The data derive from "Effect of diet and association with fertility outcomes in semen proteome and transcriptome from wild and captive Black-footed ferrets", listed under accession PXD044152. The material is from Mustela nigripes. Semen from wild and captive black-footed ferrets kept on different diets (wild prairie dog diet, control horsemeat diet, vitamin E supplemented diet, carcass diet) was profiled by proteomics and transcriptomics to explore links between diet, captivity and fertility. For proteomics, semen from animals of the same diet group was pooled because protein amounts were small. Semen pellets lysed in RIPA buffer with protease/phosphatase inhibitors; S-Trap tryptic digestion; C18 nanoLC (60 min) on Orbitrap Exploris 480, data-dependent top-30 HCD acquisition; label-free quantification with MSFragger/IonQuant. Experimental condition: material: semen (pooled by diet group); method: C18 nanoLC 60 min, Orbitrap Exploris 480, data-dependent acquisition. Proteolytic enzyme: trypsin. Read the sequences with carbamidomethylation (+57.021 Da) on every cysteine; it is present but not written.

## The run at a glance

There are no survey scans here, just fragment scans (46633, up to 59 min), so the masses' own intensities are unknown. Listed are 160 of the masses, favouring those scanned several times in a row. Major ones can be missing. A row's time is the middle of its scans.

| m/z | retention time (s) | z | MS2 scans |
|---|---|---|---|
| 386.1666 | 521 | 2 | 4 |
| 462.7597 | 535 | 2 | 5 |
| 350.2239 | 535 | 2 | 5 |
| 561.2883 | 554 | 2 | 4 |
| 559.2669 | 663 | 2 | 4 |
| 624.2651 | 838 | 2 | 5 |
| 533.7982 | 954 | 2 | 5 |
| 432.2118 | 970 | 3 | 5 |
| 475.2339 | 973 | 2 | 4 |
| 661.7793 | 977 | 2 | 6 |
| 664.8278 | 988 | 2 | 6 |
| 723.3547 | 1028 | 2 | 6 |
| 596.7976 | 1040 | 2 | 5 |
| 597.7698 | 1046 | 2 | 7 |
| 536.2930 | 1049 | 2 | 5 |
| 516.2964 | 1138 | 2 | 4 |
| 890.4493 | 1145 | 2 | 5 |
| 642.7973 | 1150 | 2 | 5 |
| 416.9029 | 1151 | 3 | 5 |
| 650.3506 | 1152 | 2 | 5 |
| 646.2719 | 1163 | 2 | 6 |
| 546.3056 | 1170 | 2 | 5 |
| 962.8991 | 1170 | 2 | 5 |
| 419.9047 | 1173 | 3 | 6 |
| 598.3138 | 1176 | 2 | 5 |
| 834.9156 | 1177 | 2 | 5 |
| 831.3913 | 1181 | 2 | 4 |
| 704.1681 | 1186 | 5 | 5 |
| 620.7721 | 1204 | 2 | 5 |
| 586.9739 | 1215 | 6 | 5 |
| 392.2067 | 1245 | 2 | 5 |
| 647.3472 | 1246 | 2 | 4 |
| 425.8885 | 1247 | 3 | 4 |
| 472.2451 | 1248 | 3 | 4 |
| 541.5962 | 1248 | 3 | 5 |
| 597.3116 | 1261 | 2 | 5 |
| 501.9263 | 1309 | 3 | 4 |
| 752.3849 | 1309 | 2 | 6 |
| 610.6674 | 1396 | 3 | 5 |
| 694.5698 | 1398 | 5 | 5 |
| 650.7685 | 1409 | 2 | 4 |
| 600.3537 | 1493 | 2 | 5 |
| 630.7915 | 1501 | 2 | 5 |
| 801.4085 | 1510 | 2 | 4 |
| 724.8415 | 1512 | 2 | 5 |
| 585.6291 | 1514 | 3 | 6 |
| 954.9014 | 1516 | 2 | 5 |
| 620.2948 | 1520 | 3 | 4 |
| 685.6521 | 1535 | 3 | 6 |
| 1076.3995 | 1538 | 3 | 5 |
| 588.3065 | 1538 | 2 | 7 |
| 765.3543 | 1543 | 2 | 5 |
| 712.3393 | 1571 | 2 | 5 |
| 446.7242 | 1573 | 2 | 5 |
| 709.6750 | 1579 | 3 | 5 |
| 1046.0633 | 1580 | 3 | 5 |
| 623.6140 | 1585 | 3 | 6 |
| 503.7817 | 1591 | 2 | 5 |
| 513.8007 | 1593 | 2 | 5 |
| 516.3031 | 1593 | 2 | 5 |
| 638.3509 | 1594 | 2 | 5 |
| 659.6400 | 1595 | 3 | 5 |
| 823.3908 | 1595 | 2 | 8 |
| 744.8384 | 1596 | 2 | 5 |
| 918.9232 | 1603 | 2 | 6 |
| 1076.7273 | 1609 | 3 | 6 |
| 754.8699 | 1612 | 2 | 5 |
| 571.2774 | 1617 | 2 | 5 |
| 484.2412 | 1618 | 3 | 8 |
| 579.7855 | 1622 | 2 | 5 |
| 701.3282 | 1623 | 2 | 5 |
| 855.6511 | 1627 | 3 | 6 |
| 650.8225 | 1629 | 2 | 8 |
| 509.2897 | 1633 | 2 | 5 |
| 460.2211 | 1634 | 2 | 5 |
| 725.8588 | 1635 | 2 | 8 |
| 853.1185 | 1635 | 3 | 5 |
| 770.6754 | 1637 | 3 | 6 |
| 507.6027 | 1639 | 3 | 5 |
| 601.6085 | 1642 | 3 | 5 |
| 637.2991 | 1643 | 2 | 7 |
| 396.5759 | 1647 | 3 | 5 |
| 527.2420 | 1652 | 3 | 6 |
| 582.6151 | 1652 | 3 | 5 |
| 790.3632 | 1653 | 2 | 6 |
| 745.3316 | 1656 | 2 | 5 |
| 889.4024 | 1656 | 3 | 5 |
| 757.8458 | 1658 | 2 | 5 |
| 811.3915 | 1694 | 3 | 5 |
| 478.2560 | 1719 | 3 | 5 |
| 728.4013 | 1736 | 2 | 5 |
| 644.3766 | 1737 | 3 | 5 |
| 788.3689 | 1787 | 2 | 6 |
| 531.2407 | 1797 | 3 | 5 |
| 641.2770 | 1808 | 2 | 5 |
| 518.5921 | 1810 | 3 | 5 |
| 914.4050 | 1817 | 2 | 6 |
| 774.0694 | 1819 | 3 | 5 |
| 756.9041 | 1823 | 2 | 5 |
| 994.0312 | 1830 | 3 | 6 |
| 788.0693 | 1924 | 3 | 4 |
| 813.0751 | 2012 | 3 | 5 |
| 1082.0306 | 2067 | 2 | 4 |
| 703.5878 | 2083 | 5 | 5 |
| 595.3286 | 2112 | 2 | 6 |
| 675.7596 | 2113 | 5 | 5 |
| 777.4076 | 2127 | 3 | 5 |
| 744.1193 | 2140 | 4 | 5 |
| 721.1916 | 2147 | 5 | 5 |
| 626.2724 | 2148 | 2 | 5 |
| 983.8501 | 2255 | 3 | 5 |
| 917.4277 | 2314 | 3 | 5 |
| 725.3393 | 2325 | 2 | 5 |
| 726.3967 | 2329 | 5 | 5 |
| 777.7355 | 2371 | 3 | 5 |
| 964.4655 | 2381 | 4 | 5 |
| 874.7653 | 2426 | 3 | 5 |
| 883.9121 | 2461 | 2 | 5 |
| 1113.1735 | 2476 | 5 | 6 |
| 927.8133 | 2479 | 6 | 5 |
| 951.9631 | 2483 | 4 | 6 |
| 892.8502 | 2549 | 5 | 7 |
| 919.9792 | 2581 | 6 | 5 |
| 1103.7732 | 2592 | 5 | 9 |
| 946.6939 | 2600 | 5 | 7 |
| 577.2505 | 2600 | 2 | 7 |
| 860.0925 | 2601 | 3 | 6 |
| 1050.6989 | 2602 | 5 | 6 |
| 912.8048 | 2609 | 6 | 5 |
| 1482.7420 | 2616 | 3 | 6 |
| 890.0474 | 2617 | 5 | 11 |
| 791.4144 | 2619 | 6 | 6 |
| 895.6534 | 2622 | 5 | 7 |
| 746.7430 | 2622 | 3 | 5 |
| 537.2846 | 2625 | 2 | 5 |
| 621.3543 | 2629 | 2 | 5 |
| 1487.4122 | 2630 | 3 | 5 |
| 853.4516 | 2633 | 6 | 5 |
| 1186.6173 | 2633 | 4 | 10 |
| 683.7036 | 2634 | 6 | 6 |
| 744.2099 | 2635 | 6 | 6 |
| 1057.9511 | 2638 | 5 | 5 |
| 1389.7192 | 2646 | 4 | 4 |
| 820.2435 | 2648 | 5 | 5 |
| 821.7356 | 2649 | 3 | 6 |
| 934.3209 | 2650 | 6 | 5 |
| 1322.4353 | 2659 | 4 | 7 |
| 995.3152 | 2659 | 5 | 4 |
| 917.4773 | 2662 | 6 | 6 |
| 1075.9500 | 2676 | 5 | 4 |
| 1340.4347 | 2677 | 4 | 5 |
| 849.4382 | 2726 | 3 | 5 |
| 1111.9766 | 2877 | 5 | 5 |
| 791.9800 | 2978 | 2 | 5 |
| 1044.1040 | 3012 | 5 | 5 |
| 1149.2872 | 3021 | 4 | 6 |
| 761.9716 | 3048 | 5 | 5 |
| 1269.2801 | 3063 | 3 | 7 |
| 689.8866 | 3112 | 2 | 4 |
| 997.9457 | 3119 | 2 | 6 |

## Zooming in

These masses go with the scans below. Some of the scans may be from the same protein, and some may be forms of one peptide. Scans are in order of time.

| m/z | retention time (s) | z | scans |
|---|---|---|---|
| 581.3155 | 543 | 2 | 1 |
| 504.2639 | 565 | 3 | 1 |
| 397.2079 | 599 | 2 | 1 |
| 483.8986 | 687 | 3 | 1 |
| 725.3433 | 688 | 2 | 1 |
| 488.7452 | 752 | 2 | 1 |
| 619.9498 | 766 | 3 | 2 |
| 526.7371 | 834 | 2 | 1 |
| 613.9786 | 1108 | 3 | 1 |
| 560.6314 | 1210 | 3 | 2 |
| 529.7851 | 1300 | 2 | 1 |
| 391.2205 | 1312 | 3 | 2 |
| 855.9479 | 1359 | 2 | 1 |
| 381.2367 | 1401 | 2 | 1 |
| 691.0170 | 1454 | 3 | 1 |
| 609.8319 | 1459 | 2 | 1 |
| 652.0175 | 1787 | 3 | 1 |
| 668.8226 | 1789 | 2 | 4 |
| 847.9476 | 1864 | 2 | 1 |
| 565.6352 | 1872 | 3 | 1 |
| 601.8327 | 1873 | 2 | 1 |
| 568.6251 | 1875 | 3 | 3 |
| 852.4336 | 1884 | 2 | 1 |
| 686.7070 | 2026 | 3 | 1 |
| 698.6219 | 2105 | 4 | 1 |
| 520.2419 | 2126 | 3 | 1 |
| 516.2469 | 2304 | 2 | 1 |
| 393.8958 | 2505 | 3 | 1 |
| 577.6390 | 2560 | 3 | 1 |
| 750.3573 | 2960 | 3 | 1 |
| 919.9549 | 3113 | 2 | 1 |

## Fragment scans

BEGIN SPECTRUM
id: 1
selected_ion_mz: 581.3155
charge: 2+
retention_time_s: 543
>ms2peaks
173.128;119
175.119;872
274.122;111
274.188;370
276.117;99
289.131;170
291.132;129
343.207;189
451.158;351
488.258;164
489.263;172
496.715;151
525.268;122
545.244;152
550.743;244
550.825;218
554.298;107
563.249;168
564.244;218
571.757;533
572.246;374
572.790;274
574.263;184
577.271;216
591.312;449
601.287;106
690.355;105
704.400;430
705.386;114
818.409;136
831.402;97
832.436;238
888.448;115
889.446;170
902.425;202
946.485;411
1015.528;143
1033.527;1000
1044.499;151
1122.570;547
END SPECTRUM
Peak annotations: 175.119: y1 +R; 274.188: y2 +V; 591.312: y5 +STE; 704.400: y6 +L; 832.436: y7 +Q; 946.485: y8 +N; 1033.527: y9 +S; 888.448: b8; 1015.528: y9-H2O; 554.298: b5-NH3; 572.790: p-NH3^2
Top hit: KSNQLSTEVR
Match probability: 99%

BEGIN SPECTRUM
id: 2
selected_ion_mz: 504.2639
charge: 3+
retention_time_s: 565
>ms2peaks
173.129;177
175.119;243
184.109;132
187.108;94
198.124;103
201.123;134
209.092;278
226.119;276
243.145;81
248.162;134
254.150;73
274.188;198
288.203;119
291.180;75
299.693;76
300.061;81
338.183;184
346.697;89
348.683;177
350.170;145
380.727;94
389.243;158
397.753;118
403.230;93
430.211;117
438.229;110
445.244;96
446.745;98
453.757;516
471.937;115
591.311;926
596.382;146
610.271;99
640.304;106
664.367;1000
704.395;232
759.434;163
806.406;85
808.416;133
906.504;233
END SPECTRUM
Relative to scan 1, the neutral mass is about 349.15 Da heavier. The peaks in common include scan 1's y1, y2, y5 and y6.
Peak annotations: 175.119: y1 +R; 274.188: y2 +V; 403.230: y3 +E; 591.311: y5 +ST; 704.395: y6 +L; 291.180: b5-H3PO4^2
Top hit: IRKS(ph)NQLSTEVR
Match probability: 90%

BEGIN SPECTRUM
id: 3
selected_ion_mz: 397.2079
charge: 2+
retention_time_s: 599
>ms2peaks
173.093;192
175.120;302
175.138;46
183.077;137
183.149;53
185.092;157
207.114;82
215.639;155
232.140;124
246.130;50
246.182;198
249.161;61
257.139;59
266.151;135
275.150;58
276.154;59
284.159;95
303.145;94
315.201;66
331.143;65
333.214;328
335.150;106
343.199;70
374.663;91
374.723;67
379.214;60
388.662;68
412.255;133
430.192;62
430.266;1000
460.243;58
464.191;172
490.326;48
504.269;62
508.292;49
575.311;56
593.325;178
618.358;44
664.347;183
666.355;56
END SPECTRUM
Peak annotations: 246.182: y2 +VK; 333.214: y3 +S; 430.266: y4 +P; 215.639: y4^2; 593.325: y5 +Y; 315.201: y3-H2O; 412.255: y4-H2O; 575.311: y5-H2O; 183.077: b2-H2O; 173.093: a2; 185.092: internal PS; 266.151: internal PSV-H2O; 284.159: internal PSV
Top hit: EAYPSVK
Match probability: 70%

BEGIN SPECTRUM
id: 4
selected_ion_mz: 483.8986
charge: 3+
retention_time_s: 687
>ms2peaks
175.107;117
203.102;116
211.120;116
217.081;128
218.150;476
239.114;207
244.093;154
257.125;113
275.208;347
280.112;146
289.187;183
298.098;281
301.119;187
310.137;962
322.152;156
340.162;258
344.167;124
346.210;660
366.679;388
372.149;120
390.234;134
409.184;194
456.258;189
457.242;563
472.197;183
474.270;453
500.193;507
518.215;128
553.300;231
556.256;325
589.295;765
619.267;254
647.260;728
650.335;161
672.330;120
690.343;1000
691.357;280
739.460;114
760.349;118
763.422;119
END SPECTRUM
Peak annotations: 218.150: y2 +AK; 289.187: y3 +A; 346.210: y4 +G; 474.270: y5 +Q; 589.295: y6 +D; 690.343: y7 +T; 203.102: b2 +TT; 340.162: b3 +H; 500.193: b4 +C; 647.260: b5 +F; 760.349: b6 +L; 457.242: y5-NH3; 672.330: y7-H2O; 322.152: b3-H2O; 175.107: a2; 472.197: a4; 619.267: a5; 211.120: internal TH-CO; 217.081: internal TD; 239.114: internal TH; 244.093: internal DQ; 257.125: internal QGA; 298.098: internal HC; 372.149: internal DQGA
Top hit: TTHCFLTDQGAAK
Match probability: 99%

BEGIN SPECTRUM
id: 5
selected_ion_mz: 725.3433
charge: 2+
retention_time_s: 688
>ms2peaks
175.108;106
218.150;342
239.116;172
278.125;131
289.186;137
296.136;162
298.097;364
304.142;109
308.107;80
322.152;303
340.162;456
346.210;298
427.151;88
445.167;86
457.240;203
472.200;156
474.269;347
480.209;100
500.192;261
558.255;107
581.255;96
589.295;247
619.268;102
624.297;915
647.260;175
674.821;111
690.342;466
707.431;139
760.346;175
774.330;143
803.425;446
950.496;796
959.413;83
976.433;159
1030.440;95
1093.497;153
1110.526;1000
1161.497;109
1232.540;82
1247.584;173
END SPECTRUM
Same neutral mass as scan 4, at another charge and at about the same time. Recurring here: that scan's b5, b6, y2, y3, y4, y5, y6 and y7.
Peak annotations: 218.150: y2 +AK; 289.186: y3 +A; 346.210: y4 +G; 474.269: y5 +Q; 589.295: y6 +D; 690.342: y7 +T; 803.425: y8 +L; 950.496: y9 +F; 1110.526: y10 +C; 1247.584: y11 +H; 624.297: y11^2; 674.821: y12^2 +T; 340.162: b3 +TTH; 500.192: b4 +C; 647.260: b5 +F; 760.346: b6 +L; 1161.497: b10; 581.255: b10^2; 1232.540: b11 +A; 457.240: y5-NH3; 1093.497: y10-NH3; 322.152: b3-H2O; 175.108: a2; 472.200: a4; 619.268: a5; 239.116: internal TH; 298.097: internal HC; 308.107: internal CF; 445.167: internal HCF
Top hit: TTHCFLTDQGAAK
Match probability: 99%

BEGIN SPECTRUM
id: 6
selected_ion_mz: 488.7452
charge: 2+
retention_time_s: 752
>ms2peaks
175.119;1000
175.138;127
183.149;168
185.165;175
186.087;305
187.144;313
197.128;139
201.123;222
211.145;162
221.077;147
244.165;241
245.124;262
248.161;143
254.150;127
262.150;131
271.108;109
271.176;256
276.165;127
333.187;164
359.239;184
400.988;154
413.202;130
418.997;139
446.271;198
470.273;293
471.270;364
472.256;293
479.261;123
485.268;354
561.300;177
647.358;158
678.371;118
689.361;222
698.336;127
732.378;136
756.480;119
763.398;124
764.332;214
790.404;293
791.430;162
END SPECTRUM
Peak annotations: 175.119: y1 +R; 276.165: y2 +T; 333.187: y3 +G; 446.271: y4 +L; 561.300: y5 +D; 689.361: y6 +Q; 790.404: y7 +T
Top hit: WTQDLGTR
Match probability: 99%

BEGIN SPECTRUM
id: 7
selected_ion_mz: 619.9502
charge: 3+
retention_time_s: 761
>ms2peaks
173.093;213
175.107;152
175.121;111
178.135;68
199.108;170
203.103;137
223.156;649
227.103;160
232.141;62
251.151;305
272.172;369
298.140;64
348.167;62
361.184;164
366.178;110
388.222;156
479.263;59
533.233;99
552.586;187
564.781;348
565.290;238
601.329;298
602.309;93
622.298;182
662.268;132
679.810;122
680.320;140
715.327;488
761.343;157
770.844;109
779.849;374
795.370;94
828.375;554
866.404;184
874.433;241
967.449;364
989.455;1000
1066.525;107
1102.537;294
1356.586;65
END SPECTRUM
Peak annotations: 175.121: y1 +R; 272.172: y2 +P; 564.781: y9^2; 622.298: y10^2 +D; 679.810: y11^2 +D; 715.327: y12^2 +A; 779.849: y13^2 +E; 828.375: y14^2 +P; 552.586: y14^3; 203.103: b2 +TT; 770.844: y13-H2O^2; 175.107: a2; 298.140: internal PEA
Top hit: TTPEADDWSNPSREPR
Match probability: 99%
Another precursor seems to contribute: HIDLVEGDEGR, charge 2, m/z 620.30; its peaks: 232.141: y2; 251.151: b2; 361.184: y3; 366.178: b3; 479.263: b4; 533.233: y5; 761.343: y7; 874.433: y8; 989.455: y9; 1102.537: y10

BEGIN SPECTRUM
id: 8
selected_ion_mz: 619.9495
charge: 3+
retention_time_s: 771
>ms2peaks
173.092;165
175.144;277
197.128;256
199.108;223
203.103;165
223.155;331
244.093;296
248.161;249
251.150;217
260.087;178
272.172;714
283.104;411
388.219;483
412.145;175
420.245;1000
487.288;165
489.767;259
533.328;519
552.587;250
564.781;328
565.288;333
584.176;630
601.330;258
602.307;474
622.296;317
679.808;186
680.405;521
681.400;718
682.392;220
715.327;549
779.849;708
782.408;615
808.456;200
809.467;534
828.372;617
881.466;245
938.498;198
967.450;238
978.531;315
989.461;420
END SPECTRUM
The same precursor as scan 7 and at about the same time. Recurring here: scan 7's y2, y9^2, y10^2, y11^2, y12^2, y13^2, y14^2 and y14^3.
Peak annotations: 272.172: y2 +PR; 564.781: y9^2; 622.296: y10^2 +D; 679.808: y11^2 +D; 715.327: y12^2 +A; 779.849: y13^2 +E; 828.372: y14^2 +P; 552.587: y14^3; 203.103: b2 +TT; 565.288: y9^2 13C
Top hit: TTPEADDWSNPSREPR
Match probability: 90%

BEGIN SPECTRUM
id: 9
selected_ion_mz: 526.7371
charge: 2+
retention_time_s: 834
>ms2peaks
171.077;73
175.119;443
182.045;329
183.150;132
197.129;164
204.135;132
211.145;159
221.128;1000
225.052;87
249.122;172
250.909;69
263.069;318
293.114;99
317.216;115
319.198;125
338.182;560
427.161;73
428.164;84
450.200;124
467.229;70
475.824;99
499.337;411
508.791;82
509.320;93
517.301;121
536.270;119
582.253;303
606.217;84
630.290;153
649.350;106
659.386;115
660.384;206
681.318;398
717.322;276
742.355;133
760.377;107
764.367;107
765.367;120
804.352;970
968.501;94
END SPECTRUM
Peak annotations: 175.119: y1 +R; 467.229: y3 +YE; 630.290: y4 +Y; 717.322: y5 +S; 804.352: y6 +S; 249.122: b2 +TF; 450.200: y3-NH3; 221.128: a2
Top hit: TFSSYYER
Match probability: 99%

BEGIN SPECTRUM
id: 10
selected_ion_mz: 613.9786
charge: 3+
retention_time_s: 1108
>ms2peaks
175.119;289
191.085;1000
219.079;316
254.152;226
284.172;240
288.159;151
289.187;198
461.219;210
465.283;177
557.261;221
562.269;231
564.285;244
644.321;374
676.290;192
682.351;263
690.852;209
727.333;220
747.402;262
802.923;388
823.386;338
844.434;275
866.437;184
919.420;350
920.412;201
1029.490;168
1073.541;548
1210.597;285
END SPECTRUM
Peak annotations: 284.172: y2 +HK; 644.321: y5 +SCL; 844.434: y7 +TV; 1073.541: y9 +TQ; 1210.597: y10 +H; 690.852: y12^2 +GL; 747.402: y13^2 +L; 219.079: b2 +SM; 682.351: y12-NH3^2; 802.923: y14-NH3^2; 191.085: a2
Top hit: SMQLGLHTQTVSCLHK
Match probability: 99%

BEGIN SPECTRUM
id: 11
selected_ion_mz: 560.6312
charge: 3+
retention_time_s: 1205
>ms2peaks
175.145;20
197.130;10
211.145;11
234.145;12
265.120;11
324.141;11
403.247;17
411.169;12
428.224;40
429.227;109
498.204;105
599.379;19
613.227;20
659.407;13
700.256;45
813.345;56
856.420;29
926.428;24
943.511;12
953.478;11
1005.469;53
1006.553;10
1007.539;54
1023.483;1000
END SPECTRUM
Peak annotations: 234.145: y2 +SK; 659.407: y7
Top hit: YIRPTCTEALAAVSK
Match probability: 60%

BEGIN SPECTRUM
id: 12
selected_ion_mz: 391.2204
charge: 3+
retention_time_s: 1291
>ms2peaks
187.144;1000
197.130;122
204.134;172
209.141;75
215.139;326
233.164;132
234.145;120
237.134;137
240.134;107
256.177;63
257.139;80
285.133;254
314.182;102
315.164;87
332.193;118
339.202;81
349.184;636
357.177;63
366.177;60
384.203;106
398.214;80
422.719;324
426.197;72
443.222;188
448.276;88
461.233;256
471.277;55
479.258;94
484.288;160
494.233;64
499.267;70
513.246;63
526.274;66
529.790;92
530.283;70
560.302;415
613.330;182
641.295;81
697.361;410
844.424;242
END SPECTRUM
Peak annotations: 204.134: y2 +GK; 332.193: y3 +Q; 461.233: y4 +E; 560.302: y5 +V; 697.361: y6 +H; 349.184: y6^2; 844.424: y7 +F; 422.719: y7^2; 479.258: y8^2 +L; 529.790: y9^2 +T; 215.139: b2 +LT; 314.182: y3-H2O; 315.164: y3-NH3; 443.222: y4-H2O; 197.130: b2-H2O; 187.144: a2; 209.141: internal HV-CO; 237.134: internal HV; 257.139: internal FH-CO; 285.133: internal FH; 357.177: internal VEQ; 366.177: internal HVE; 384.203: internal FHV; 494.233: internal HVEQ; 499.267: internal TLFH; 513.246: internal FHVE
Top hit: LTLFHVEQGK
Match probability: 99%

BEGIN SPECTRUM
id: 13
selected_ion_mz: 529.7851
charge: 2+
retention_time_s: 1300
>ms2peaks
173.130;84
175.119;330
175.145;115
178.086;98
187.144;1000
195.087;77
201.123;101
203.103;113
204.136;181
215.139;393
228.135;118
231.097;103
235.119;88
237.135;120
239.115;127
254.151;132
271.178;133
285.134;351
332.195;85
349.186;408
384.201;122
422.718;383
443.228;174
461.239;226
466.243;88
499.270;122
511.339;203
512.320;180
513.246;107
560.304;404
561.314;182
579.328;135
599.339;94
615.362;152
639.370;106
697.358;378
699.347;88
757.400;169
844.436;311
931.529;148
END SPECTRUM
Against scan 12, this peptide measures about 113.08 Da lighter. Recurring here: scan 12's y2, y3, y4, y5, y6, y6^2, y7 and y7^2.
Peak annotations: 204.136: y2 +GK; 332.195: y3 +Q; 461.239: y4 +E; 560.304: y5 +V; 697.358: y6 +H; 349.186: y6^2; 844.436: y7 +F; 422.718: y7^2; 215.139: b2 +TL; 499.270: b4 +FH; 443.228: y4-H2O; 187.144: a2; 237.135: internal HV; 285.134: internal FH; 513.246: internal FHVE
Top hit: TLFHVEQGK
Match probability: 99%

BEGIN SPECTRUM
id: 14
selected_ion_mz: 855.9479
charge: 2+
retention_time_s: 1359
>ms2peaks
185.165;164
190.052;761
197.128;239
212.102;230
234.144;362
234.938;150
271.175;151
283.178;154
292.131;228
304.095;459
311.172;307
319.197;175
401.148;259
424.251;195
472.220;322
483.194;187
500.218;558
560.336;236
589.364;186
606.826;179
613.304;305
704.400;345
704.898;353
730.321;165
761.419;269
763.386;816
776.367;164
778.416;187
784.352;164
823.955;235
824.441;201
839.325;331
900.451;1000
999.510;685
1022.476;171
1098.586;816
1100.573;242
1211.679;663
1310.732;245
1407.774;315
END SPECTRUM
Peak annotations: 234.144: y2 +SK; 763.386: y9; 900.451: y10 +H; 999.510: y11 +V; 1098.586: y12 +V; 1211.679: y13 +I; 1310.732: y14 +V; 1407.774: y15 +P; 704.400: y15^2; 761.419: y16^2 +N; 190.052: b1 +(ac)-M(ox); 304.095: b2 +N; 401.148: b3 +P; 500.218: b4 +V; 613.304: b5 +I; 483.194: b4-NH3; 472.220: a4; 197.128: internal PV; 212.102: internal NP; 311.172: internal NPV; 424.251: internal NPVI; 704.898: y15^2 13C
Top hit: (ac)-M(ox)NPVIVVHGGGASSISK
Match probability: 99%

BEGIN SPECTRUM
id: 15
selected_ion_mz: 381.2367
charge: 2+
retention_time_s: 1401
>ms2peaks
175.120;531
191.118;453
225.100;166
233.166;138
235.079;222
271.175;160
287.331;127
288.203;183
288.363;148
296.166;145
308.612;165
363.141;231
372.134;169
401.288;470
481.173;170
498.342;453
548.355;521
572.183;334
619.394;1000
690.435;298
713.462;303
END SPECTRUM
Peak annotations: 175.120: y1 +R; 288.203: y2 +L; 401.288: y3 +L; 548.355: y4 +F; 619.394: y5 +A; 690.435: y6 +A; 271.175: y2-NH3
Top hit: AAAFLLR
Match probability: 99%

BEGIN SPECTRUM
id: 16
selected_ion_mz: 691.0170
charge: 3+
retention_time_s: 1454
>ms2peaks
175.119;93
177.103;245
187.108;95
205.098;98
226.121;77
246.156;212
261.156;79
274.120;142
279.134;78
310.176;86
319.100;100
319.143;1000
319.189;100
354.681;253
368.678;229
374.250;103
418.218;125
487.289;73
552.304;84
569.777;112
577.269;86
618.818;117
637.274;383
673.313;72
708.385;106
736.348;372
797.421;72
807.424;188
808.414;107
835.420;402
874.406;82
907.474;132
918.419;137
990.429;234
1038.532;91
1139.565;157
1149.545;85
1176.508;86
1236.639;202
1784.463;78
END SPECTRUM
Peak annotations: 310.176: y2 +YK; 552.304: y4 +IE; 708.385: y6 +GV; 907.474: y8 +AQ; 1038.532: y9 +M; 1139.565: y10 +T; 1236.639: y11 +P; 618.818: y11^2; 637.274: b5; 319.143: b5^2; 736.348: b6 +V; 368.678: b6^2; 835.420: b7 +V; 418.218: b7^2; 673.313: b12-H2O^2; 808.414: b15-NH3^2; 807.424: a7
Top hit: NRHNDVVPTMAQGVIEYK
Match probability: 95%

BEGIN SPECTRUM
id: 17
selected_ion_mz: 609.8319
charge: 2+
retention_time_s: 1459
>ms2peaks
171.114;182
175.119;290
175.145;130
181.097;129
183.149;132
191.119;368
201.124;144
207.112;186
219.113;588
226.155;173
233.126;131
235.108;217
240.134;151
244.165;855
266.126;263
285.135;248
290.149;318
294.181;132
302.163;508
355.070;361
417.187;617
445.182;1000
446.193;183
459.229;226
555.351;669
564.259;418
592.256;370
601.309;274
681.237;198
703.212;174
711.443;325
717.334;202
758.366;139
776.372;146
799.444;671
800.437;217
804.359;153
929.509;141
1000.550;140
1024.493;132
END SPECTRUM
Peak annotations: 244.165: y2 +PK; 555.351: y5 +PTI; 711.443: y7 +GV; 929.509: y9 +AM(ox); 1000.550: y10 +A; 219.113: b2 +FA; 290.149: b3 +A; 226.155: y2-H2O; 191.119: a2
Top hit: FAAAM(ox)GVPTIPK
Match probability: 90%

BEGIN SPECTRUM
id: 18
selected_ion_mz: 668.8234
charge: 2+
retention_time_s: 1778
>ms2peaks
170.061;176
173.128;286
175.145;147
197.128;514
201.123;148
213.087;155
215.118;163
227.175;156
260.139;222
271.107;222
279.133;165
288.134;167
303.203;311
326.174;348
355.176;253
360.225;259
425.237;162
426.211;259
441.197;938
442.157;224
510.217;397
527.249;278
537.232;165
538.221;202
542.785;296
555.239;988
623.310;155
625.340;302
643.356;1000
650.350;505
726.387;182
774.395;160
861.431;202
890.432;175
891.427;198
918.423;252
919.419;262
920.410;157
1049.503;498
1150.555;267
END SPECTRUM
Peak annotations: 360.225: y4; 643.356: y6 +PW; 774.395: y7 +M; 861.431: y8 +S; 1049.503: y10 +ST; 1150.555: y11 +T; 288.134: b2 +WT; 201.123: y2-NH3; 260.139: a2; 355.176: internal PWA; 426.211: internal PWAA
Top hit: WTSTSMPWAAAK
Match probability: 99%

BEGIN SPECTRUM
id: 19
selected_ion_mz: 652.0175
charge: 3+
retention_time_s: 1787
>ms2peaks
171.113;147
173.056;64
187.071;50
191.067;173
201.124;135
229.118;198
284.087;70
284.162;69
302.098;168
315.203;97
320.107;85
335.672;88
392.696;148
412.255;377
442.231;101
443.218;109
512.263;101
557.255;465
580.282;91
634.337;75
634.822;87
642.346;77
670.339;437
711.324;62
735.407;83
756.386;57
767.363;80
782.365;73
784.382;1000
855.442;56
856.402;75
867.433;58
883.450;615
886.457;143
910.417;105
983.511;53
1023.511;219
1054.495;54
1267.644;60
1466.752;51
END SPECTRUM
Peak annotations: 735.407: y13^2; 201.124: y4-NH3^2
Top hit: VGEQAPLQSHFLQTASLK
Match probability: 60%
Another precursor seems to contribute: IGSNALHMAQLPTPFHSTSQAPPAK, charge 4, m/z 651.09; its peaks: 171.113: b2; 315.203: y3; 412.255: y4; 886.457: y9; 1023.511: b10; 1267.644: y12

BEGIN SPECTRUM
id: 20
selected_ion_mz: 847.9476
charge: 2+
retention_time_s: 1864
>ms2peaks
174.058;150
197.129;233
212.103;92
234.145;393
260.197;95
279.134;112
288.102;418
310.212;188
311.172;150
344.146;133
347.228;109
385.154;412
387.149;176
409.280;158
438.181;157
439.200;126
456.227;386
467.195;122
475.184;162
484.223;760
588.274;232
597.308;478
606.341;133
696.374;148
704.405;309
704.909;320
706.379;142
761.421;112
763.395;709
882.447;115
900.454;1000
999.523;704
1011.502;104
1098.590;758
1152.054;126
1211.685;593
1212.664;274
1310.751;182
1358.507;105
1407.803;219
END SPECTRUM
Relative to scan 14, this peptide measures about 16.00 Da lighter. Recurring here: that scan's y10, y11, y12, y13, y14, y15, y15^2 and y16^2. Moved by the same mass: that scan's b2 to 288.102, b3 to 385.154, b4 to 484.223, b5 to 597.308.
Peak annotations: 234.145: y2 +SK; 347.228: y3 +I; 706.379: y8; 763.395: y9 +G; 900.454: y10 +H; 999.523: y11 +V; 1098.590: y12 +V; 1211.685: y13 +I; 606.341: y13^2; 1310.751: y14 +V; 1407.803: y15 +P; 704.405: y15^2; 761.421: y16^2 +N; 174.058: b1 +(ac)-M; 288.102: b2 +N; 385.154: b3 +P; 484.223: b4 +V; 597.308: b5 +I; 696.374: b6 +V; 882.447: y10-H2O; 467.195: b4-NH3; 456.227: a4; 197.129: internal PV; 212.103: internal NP; 310.212: internal PVI; 311.172: internal NPV; 409.280: internal PVIV; 704.909: y15^2 13C
Top hit: (ac)-MNPVIVVHGGGASSISK
Match probability: 99%

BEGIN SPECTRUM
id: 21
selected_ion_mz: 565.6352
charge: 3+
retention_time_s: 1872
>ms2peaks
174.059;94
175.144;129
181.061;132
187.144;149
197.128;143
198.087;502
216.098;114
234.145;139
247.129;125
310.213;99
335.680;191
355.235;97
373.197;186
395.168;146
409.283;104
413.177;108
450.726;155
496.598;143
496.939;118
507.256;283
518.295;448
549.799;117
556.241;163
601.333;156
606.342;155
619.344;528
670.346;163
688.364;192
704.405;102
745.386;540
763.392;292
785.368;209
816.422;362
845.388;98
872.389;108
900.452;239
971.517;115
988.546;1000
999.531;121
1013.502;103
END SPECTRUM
The same neutral mass as scan 20, in a different charge state and at about the same time. Shared peaks include that scan's b1, y2, y9, y10, y11, y13^2 and y15^2.
Peak annotations: 234.145: y2 +SK; 763.392: y9; 900.452: y10 +H; 450.726: y10^2; 999.531: y11 +V; 549.799: y12^2 +V; 606.342: y13^2 +I; 704.405: y15^2 +PV; 174.059: b1 +(ac)-M; 688.364: y8-H2O; 745.386: y9-H2O; 373.197: y9-H2O^2; 971.517: b9-H2O; 198.087: internal GAS-H2O; 216.098: internal GAS; 310.213: internal PVI; 409.283: internal PVIV
Top hit: (ac)-MNPVIVVHGGGASSISK
Match probability: 99%

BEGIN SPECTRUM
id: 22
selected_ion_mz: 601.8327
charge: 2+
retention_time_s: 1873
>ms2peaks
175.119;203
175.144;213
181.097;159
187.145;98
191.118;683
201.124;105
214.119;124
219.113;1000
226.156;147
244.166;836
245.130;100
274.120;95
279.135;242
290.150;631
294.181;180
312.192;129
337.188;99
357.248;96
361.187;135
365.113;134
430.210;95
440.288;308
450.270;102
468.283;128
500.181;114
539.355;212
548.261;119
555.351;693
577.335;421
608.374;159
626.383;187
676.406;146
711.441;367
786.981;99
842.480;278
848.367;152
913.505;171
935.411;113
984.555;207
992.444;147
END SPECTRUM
Compared with scan 17, the neutral mass is about 16.00 Da lighter. The peaks in common include that scan's b2, b3, y2, y5 and y7. Shifted by that mass: that scan's y10 to 984.555.
Peak annotations: 244.166: y2 +PK; 357.248: y3 +I; 555.351: y5 +PT; 711.441: y7 +GV; 842.480: y8 +M; 984.555: y10 +AA; 219.113: b2 +FA; 290.150: b3 +A; 361.187: b4 +A; 226.156: y2-H2O; 440.288: y4-H2O; 191.118: a2; 214.119: internal AAA; 274.120: internal AAM; 294.181: internal PTI-H2O; 312.192: internal PTI
Top hit: FAAAMGVPTIPK
Match probability: 99%

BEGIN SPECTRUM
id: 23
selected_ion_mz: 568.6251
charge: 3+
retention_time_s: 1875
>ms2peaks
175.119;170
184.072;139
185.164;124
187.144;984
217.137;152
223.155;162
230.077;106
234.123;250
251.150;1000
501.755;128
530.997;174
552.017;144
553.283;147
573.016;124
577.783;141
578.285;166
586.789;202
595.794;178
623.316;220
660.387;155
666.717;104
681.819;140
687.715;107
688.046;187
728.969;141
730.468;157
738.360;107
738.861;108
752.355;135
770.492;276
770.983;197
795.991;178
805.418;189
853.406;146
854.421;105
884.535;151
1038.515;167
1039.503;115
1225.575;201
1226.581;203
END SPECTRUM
Peak annotations: 251.150: b2 +LH; 623.316: b6; 501.755: b9^2 +LHE; 595.794: b11^2 +TS; 738.360: b14^2 +VAD; 586.789: b11-H2O^2; 223.155: a2; 738.861: b14^2 13C
Top hit: LHSGIDLHETSVADLP
Match probability: 90%

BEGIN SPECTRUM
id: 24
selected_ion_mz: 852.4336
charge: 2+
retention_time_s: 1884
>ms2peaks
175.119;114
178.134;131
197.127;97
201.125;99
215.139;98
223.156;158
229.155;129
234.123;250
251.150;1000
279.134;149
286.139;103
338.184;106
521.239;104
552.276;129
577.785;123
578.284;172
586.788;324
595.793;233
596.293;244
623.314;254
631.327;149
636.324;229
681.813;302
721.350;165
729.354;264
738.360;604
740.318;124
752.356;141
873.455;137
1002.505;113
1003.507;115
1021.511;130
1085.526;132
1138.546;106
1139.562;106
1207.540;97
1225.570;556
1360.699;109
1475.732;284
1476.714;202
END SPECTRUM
The same neutral mass as scan 23, in a different charge state and at about the same time. The peaks in common include scan 23's b2, b6, b11^2 and b14^2.
Peak annotations: 229.155: y2 +LP; 251.150: b2 +LH; 338.184: b3 +S; 623.314: b6 +GID; 873.455: b8 +LH; 1002.505: b9 +E; 552.276: b10^2 +T; 595.793: b11^2 +S; 1360.699: b13 +VA; 1475.732: b14 +D; 738.360: b14^2; 1085.526: b10-H2O; 586.788: b11-H2O^2; 636.324: b12-H2O^2; 729.354: b14-H2O^2; 223.156: a2; 286.139: internal GID; 596.293: b11^2 13C; 1003.507: b9 13C
Top hit: LHSGIDLHETSVADLP
Match probability: 99%

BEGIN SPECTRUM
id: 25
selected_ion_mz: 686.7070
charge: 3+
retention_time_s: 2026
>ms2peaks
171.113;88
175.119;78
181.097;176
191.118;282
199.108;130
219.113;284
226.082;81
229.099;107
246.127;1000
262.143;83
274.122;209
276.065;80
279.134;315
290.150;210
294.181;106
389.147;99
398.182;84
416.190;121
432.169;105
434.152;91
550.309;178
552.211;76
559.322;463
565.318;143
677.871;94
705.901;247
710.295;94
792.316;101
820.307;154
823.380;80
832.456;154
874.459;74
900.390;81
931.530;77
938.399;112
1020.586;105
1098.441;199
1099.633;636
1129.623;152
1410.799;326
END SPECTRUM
Relative to scan 22, this peptide measures about 855.45 Da heavier. Shared peaks include that scan's b2 and b3. Shifted by that mass: that scan's y5 to 1410.799 (y12 here).
Peak annotations: 175.119: y1 +R; 874.459: y7; 550.309: y9^2 +PK; 1410.799: y12 +PTI; 705.901: y12^2; 219.113: b2 +FA; 290.150: b3 +A; 191.118: a2; 274.122: internal AAM
Top hit: FAAAMGVPTIPKEQLVTER
Match probability: 90%

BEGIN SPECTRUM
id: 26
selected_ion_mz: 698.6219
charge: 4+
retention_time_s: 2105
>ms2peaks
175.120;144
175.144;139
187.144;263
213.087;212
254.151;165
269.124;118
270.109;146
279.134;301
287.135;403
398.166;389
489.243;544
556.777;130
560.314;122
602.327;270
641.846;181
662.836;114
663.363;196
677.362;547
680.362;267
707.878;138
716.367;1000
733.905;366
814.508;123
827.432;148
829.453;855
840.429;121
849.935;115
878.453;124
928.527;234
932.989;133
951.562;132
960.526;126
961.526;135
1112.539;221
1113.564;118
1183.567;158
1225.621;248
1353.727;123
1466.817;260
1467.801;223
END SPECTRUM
Peak annotations: 175.120: y1 +R; 489.243: y4 +GQE; 602.327: y5 +L; 716.367: y6 +N; 829.453: y7 +I; 928.527: y8 +V; 560.314: b10^2; 641.846: b11^2 +Y; 1353.727: b12 +A; 677.362: b12^2; 1466.817: b13 +L; 733.905: b13^2; 287.135: y2-NH3; 213.087: internal PD; 270.109: internal PDG; 398.166: internal PDGQ
Top hit: KIPATEHTIQYALPDGQVINLGQER
Match probability: 90%

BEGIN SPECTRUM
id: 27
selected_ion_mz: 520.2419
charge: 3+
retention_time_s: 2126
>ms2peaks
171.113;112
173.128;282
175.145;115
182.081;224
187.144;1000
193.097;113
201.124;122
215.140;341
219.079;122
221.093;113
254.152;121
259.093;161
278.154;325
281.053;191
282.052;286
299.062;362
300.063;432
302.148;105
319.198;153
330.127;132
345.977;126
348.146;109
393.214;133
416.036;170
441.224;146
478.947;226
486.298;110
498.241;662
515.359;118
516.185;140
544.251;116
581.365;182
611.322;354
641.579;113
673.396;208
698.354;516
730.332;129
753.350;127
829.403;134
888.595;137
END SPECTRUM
Peak annotations: 278.154: y2 +MK; 441.224: y3 +Y; 498.241: y4 +G; 611.322: y5 +L; 698.354: y6 +S; 829.403: y7 +M; 215.140: b2 +TL; 544.251: b5 +EEA; 730.332: b7 +AD; 187.144: a2; 171.113: internal LG; 173.128: internal SL-CO; 193.097: internal GY-CO; 201.124: internal SL; 219.079: internal MS; 221.093: internal GY; 259.093: internal EE
Top hit: TLEEAADMSLGYMK
Match probability: 99%

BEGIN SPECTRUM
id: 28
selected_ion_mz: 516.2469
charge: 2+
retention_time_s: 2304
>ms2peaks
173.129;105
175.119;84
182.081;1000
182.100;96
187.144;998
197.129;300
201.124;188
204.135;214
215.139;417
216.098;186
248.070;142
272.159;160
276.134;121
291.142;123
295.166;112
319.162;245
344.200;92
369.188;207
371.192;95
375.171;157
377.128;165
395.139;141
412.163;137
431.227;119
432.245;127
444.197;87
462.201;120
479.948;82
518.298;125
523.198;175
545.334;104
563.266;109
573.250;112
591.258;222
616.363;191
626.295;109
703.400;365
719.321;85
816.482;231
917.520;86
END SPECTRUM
Peak annotations: none made
Top hit: unknown

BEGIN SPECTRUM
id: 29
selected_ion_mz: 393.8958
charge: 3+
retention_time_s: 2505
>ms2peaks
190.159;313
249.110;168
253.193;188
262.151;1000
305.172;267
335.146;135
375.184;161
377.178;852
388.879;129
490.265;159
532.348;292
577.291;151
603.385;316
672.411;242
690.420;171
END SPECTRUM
Peak annotations: 490.265: y4; 577.291: y5 +S; 603.385: b6; 690.420: b7 +S; 672.411: b7-H2O
Top hit: LVVPPPSDSLR
Match probability: 30%

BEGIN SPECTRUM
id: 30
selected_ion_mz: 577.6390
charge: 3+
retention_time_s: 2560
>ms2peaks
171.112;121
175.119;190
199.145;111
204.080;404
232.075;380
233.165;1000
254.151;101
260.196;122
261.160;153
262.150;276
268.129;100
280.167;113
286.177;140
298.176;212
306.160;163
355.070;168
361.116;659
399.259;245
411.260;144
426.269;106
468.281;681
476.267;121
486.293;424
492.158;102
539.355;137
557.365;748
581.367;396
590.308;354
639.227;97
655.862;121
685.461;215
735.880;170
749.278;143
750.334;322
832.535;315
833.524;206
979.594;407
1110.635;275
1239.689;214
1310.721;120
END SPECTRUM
Peak annotations: 260.196: y2 +IK; 557.365: y5 +PSL; 685.461: y6 +K; 832.535: y7 +F; 979.594: y8 +F; 1110.635: y9 +M; 1239.689: y10 +E; 1310.721: y11 +A; 655.862: y11^2; 735.880: y12^2 +C; 261.160: b2 +FL; 539.355: y5-H2O; 233.165: a2; 280.167: internal PSL-H2O; 298.176: internal PSL; 361.116: internal CAE; 411.260: internal PSLI; 426.269: internal KPSL; 492.158: internal CAEM
Top hit: FLCAEMFFKPSLIK
Match probability: 99%

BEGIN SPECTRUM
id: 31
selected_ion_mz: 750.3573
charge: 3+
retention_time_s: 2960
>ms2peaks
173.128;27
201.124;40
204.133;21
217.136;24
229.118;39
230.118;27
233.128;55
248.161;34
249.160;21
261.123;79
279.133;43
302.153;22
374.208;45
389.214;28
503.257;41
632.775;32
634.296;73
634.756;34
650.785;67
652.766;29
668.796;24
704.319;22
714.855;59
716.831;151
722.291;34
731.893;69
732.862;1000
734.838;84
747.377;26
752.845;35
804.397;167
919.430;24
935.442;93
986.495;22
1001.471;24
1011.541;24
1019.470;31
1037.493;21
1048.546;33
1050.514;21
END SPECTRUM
Peak annotations: 204.133: y2 +GK; 389.214: y4 +NA; 503.257: y5 +N; 634.296: y6 +M; 747.377: y7 +L; 804.397: y8 +G; 935.442: y9 +M; 229.118: b2 +LD; 722.291: b7; 1001.471: y19-H2O^2; 1019.470: b10-H2O; 201.124: a2; 302.153: internal LMG
Top hit: LDYAGSDLTTYLMGLMNNAGK picked at isotope +1
Match probability: 99%

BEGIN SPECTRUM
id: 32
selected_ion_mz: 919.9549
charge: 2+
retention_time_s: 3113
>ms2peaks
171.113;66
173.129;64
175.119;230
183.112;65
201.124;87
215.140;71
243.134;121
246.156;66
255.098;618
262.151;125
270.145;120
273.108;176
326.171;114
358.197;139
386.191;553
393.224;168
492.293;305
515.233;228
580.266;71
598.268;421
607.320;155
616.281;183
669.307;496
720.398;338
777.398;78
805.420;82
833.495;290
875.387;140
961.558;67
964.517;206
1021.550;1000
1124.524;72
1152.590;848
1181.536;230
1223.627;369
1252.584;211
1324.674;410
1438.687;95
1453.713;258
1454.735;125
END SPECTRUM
Peak annotations: 175.119: y1 +R; 246.156: y2 +A; 393.224: y3 +F; 492.293: y4 +V; 607.320: y5 +D; 720.398: y6 +I; 833.495: y7 +I; 964.517: y8 +M; 1021.550: y9 +G; 1152.590: y10 +M; 1223.627: y11 +A; 1324.674: y12 +T; 1453.713: y13 +E; 273.108: b2 +(ac)-TE; 386.191: b3 +L; 515.233: b4 +E; 616.281: b5 +T; 875.387: b8 +AMG; 255.098: b2-H2O; 598.268: b5-H2O; 669.307: b6-H2O; 358.197: a3; 215.140: internal EL-CO; 243.134: internal EL
Top hit: (ac)-TELETAMGMIIDVFAR
Match probability: 99%

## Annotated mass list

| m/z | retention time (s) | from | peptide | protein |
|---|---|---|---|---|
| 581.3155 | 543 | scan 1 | KSNQLSTEVR | FUNDC2 |
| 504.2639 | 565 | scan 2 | IRKS(ph)NQLSTEVR | FUNDC2 |
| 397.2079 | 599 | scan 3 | EAYPSVK (uncertain) | PDK3, if the peptide is right |
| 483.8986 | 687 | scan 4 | TTHCFLTDQGAAK | ASRGL1 |
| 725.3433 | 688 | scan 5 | TTHCFLTDQGAAK | ASRGL1 |
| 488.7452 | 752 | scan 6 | WTQDLGTR | GUSB |
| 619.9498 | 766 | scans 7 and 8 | TTPEADDWSNPSREPR | PDK3 |
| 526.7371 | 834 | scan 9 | TFSSYYER | CPB2 |
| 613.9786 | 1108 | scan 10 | SMQLGLHTQTVSCLHK | ACTL7A |
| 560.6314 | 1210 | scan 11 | YIRPTCTEALAAVSK (uncertain) | CPB2, if the peptide is right |
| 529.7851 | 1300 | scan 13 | TLFHVEQGK | ASRGL1 |
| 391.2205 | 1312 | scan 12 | LTLFHVEQGK | ASRGL1 |
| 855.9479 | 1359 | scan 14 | (ac)-M(ox)NPVIVVHGGGASSISK | ASRGL1 |
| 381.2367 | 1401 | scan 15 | AAAFLLR | GUSB |
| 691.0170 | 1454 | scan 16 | NRHNDVVPTMAQGVIEYK | PDK3 |
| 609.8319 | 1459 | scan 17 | FAAAM(ox)GVPTIPK | ASRGL1 |
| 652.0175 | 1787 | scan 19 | VGEQAPLQSHFLQTASLK (uncertain) | ACTL7A, if the peptide is right |
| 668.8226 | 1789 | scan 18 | WTSTSMPWAAAK | ASRGL1 |
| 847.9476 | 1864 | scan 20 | (ac)-MNPVIVVHGGGASSISK | ASRGL1 |
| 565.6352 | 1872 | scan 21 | (ac)-MNPVIVVHGGGASSISK | ASRGL1 |
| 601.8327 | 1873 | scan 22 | FAAAMGVPTIPK | ASRGL1 |
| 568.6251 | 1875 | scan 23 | LHSGIDLHETSVADLP | ASRGL1 |
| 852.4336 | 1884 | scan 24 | LHSGIDLHETSVADLP | ASRGL1 |
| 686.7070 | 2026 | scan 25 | FAAAMGVPTIPKEQLVTER | ASRGL1 |
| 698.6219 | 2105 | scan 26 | KIPATEHTIQYALPDGQVINLGQER | ACTL7A |
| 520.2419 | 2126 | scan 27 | TLEEAADMSLGYMK | ASRGL1 |
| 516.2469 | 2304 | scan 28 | unknown | - |
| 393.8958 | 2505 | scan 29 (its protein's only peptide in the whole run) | LVVPPPSDSLR (only a guess) | CFAP65, if the peptide is right (rests on one peptide) |
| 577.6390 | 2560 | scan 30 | FLCAEMFFKPSLIK | ACTL7A |
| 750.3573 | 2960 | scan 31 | LDYAGSDLTTYLMGLMNNAGK picked at isotope +1 | ACTL7A |
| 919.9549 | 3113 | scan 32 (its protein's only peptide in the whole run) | (ac)-TELETAMGMIIDVFAR | S100P (rests on one peptide) |

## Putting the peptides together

- Scans 1 and 2: 2 peptides of FUN14 domain-containing protein 2 (FUNDC2, A0A8U0NG73, Mustela putorius). These scans cover residues 148-159 of its 189 residues.
- Scans 4, 5, 12, 13, 14, 17, 18, 20, 21, 22, 23, 24, 25 and 27: 9 peptides of Isoaspartyl peptidase/L-asparaginase (ASRGL1, A0A8U0T3E7, Mustela putorius). These scans cover residues 1-17, 112-143, 233-256, 278-289 and 293-308 of its 308 residues.
- Scans 6 and 15: 2 peptides of Beta-glucuronidase (GUSB, A0A8U0RXJ7, Mustela putorius). These scans cover residues 108-115 and 613-619 of its 648 residues.
- Scans 7, 8 and 16: 2 peptides of Protein-serine/threonine kinase (PDK3, M3XM00, Mustela putorius). These scans cover residues 117-134 and 382-397 of its 415 residues. Scan 3 may belong here too.
- Scans 10, 26, 30 and 31: 4 peptides of Actin-like protein 7A (ACTL7A, M3Z4D3, Mustela putorius). These scans cover residues 247-267 and 296-350 of its 440 residues. Scan 19 may belong here too.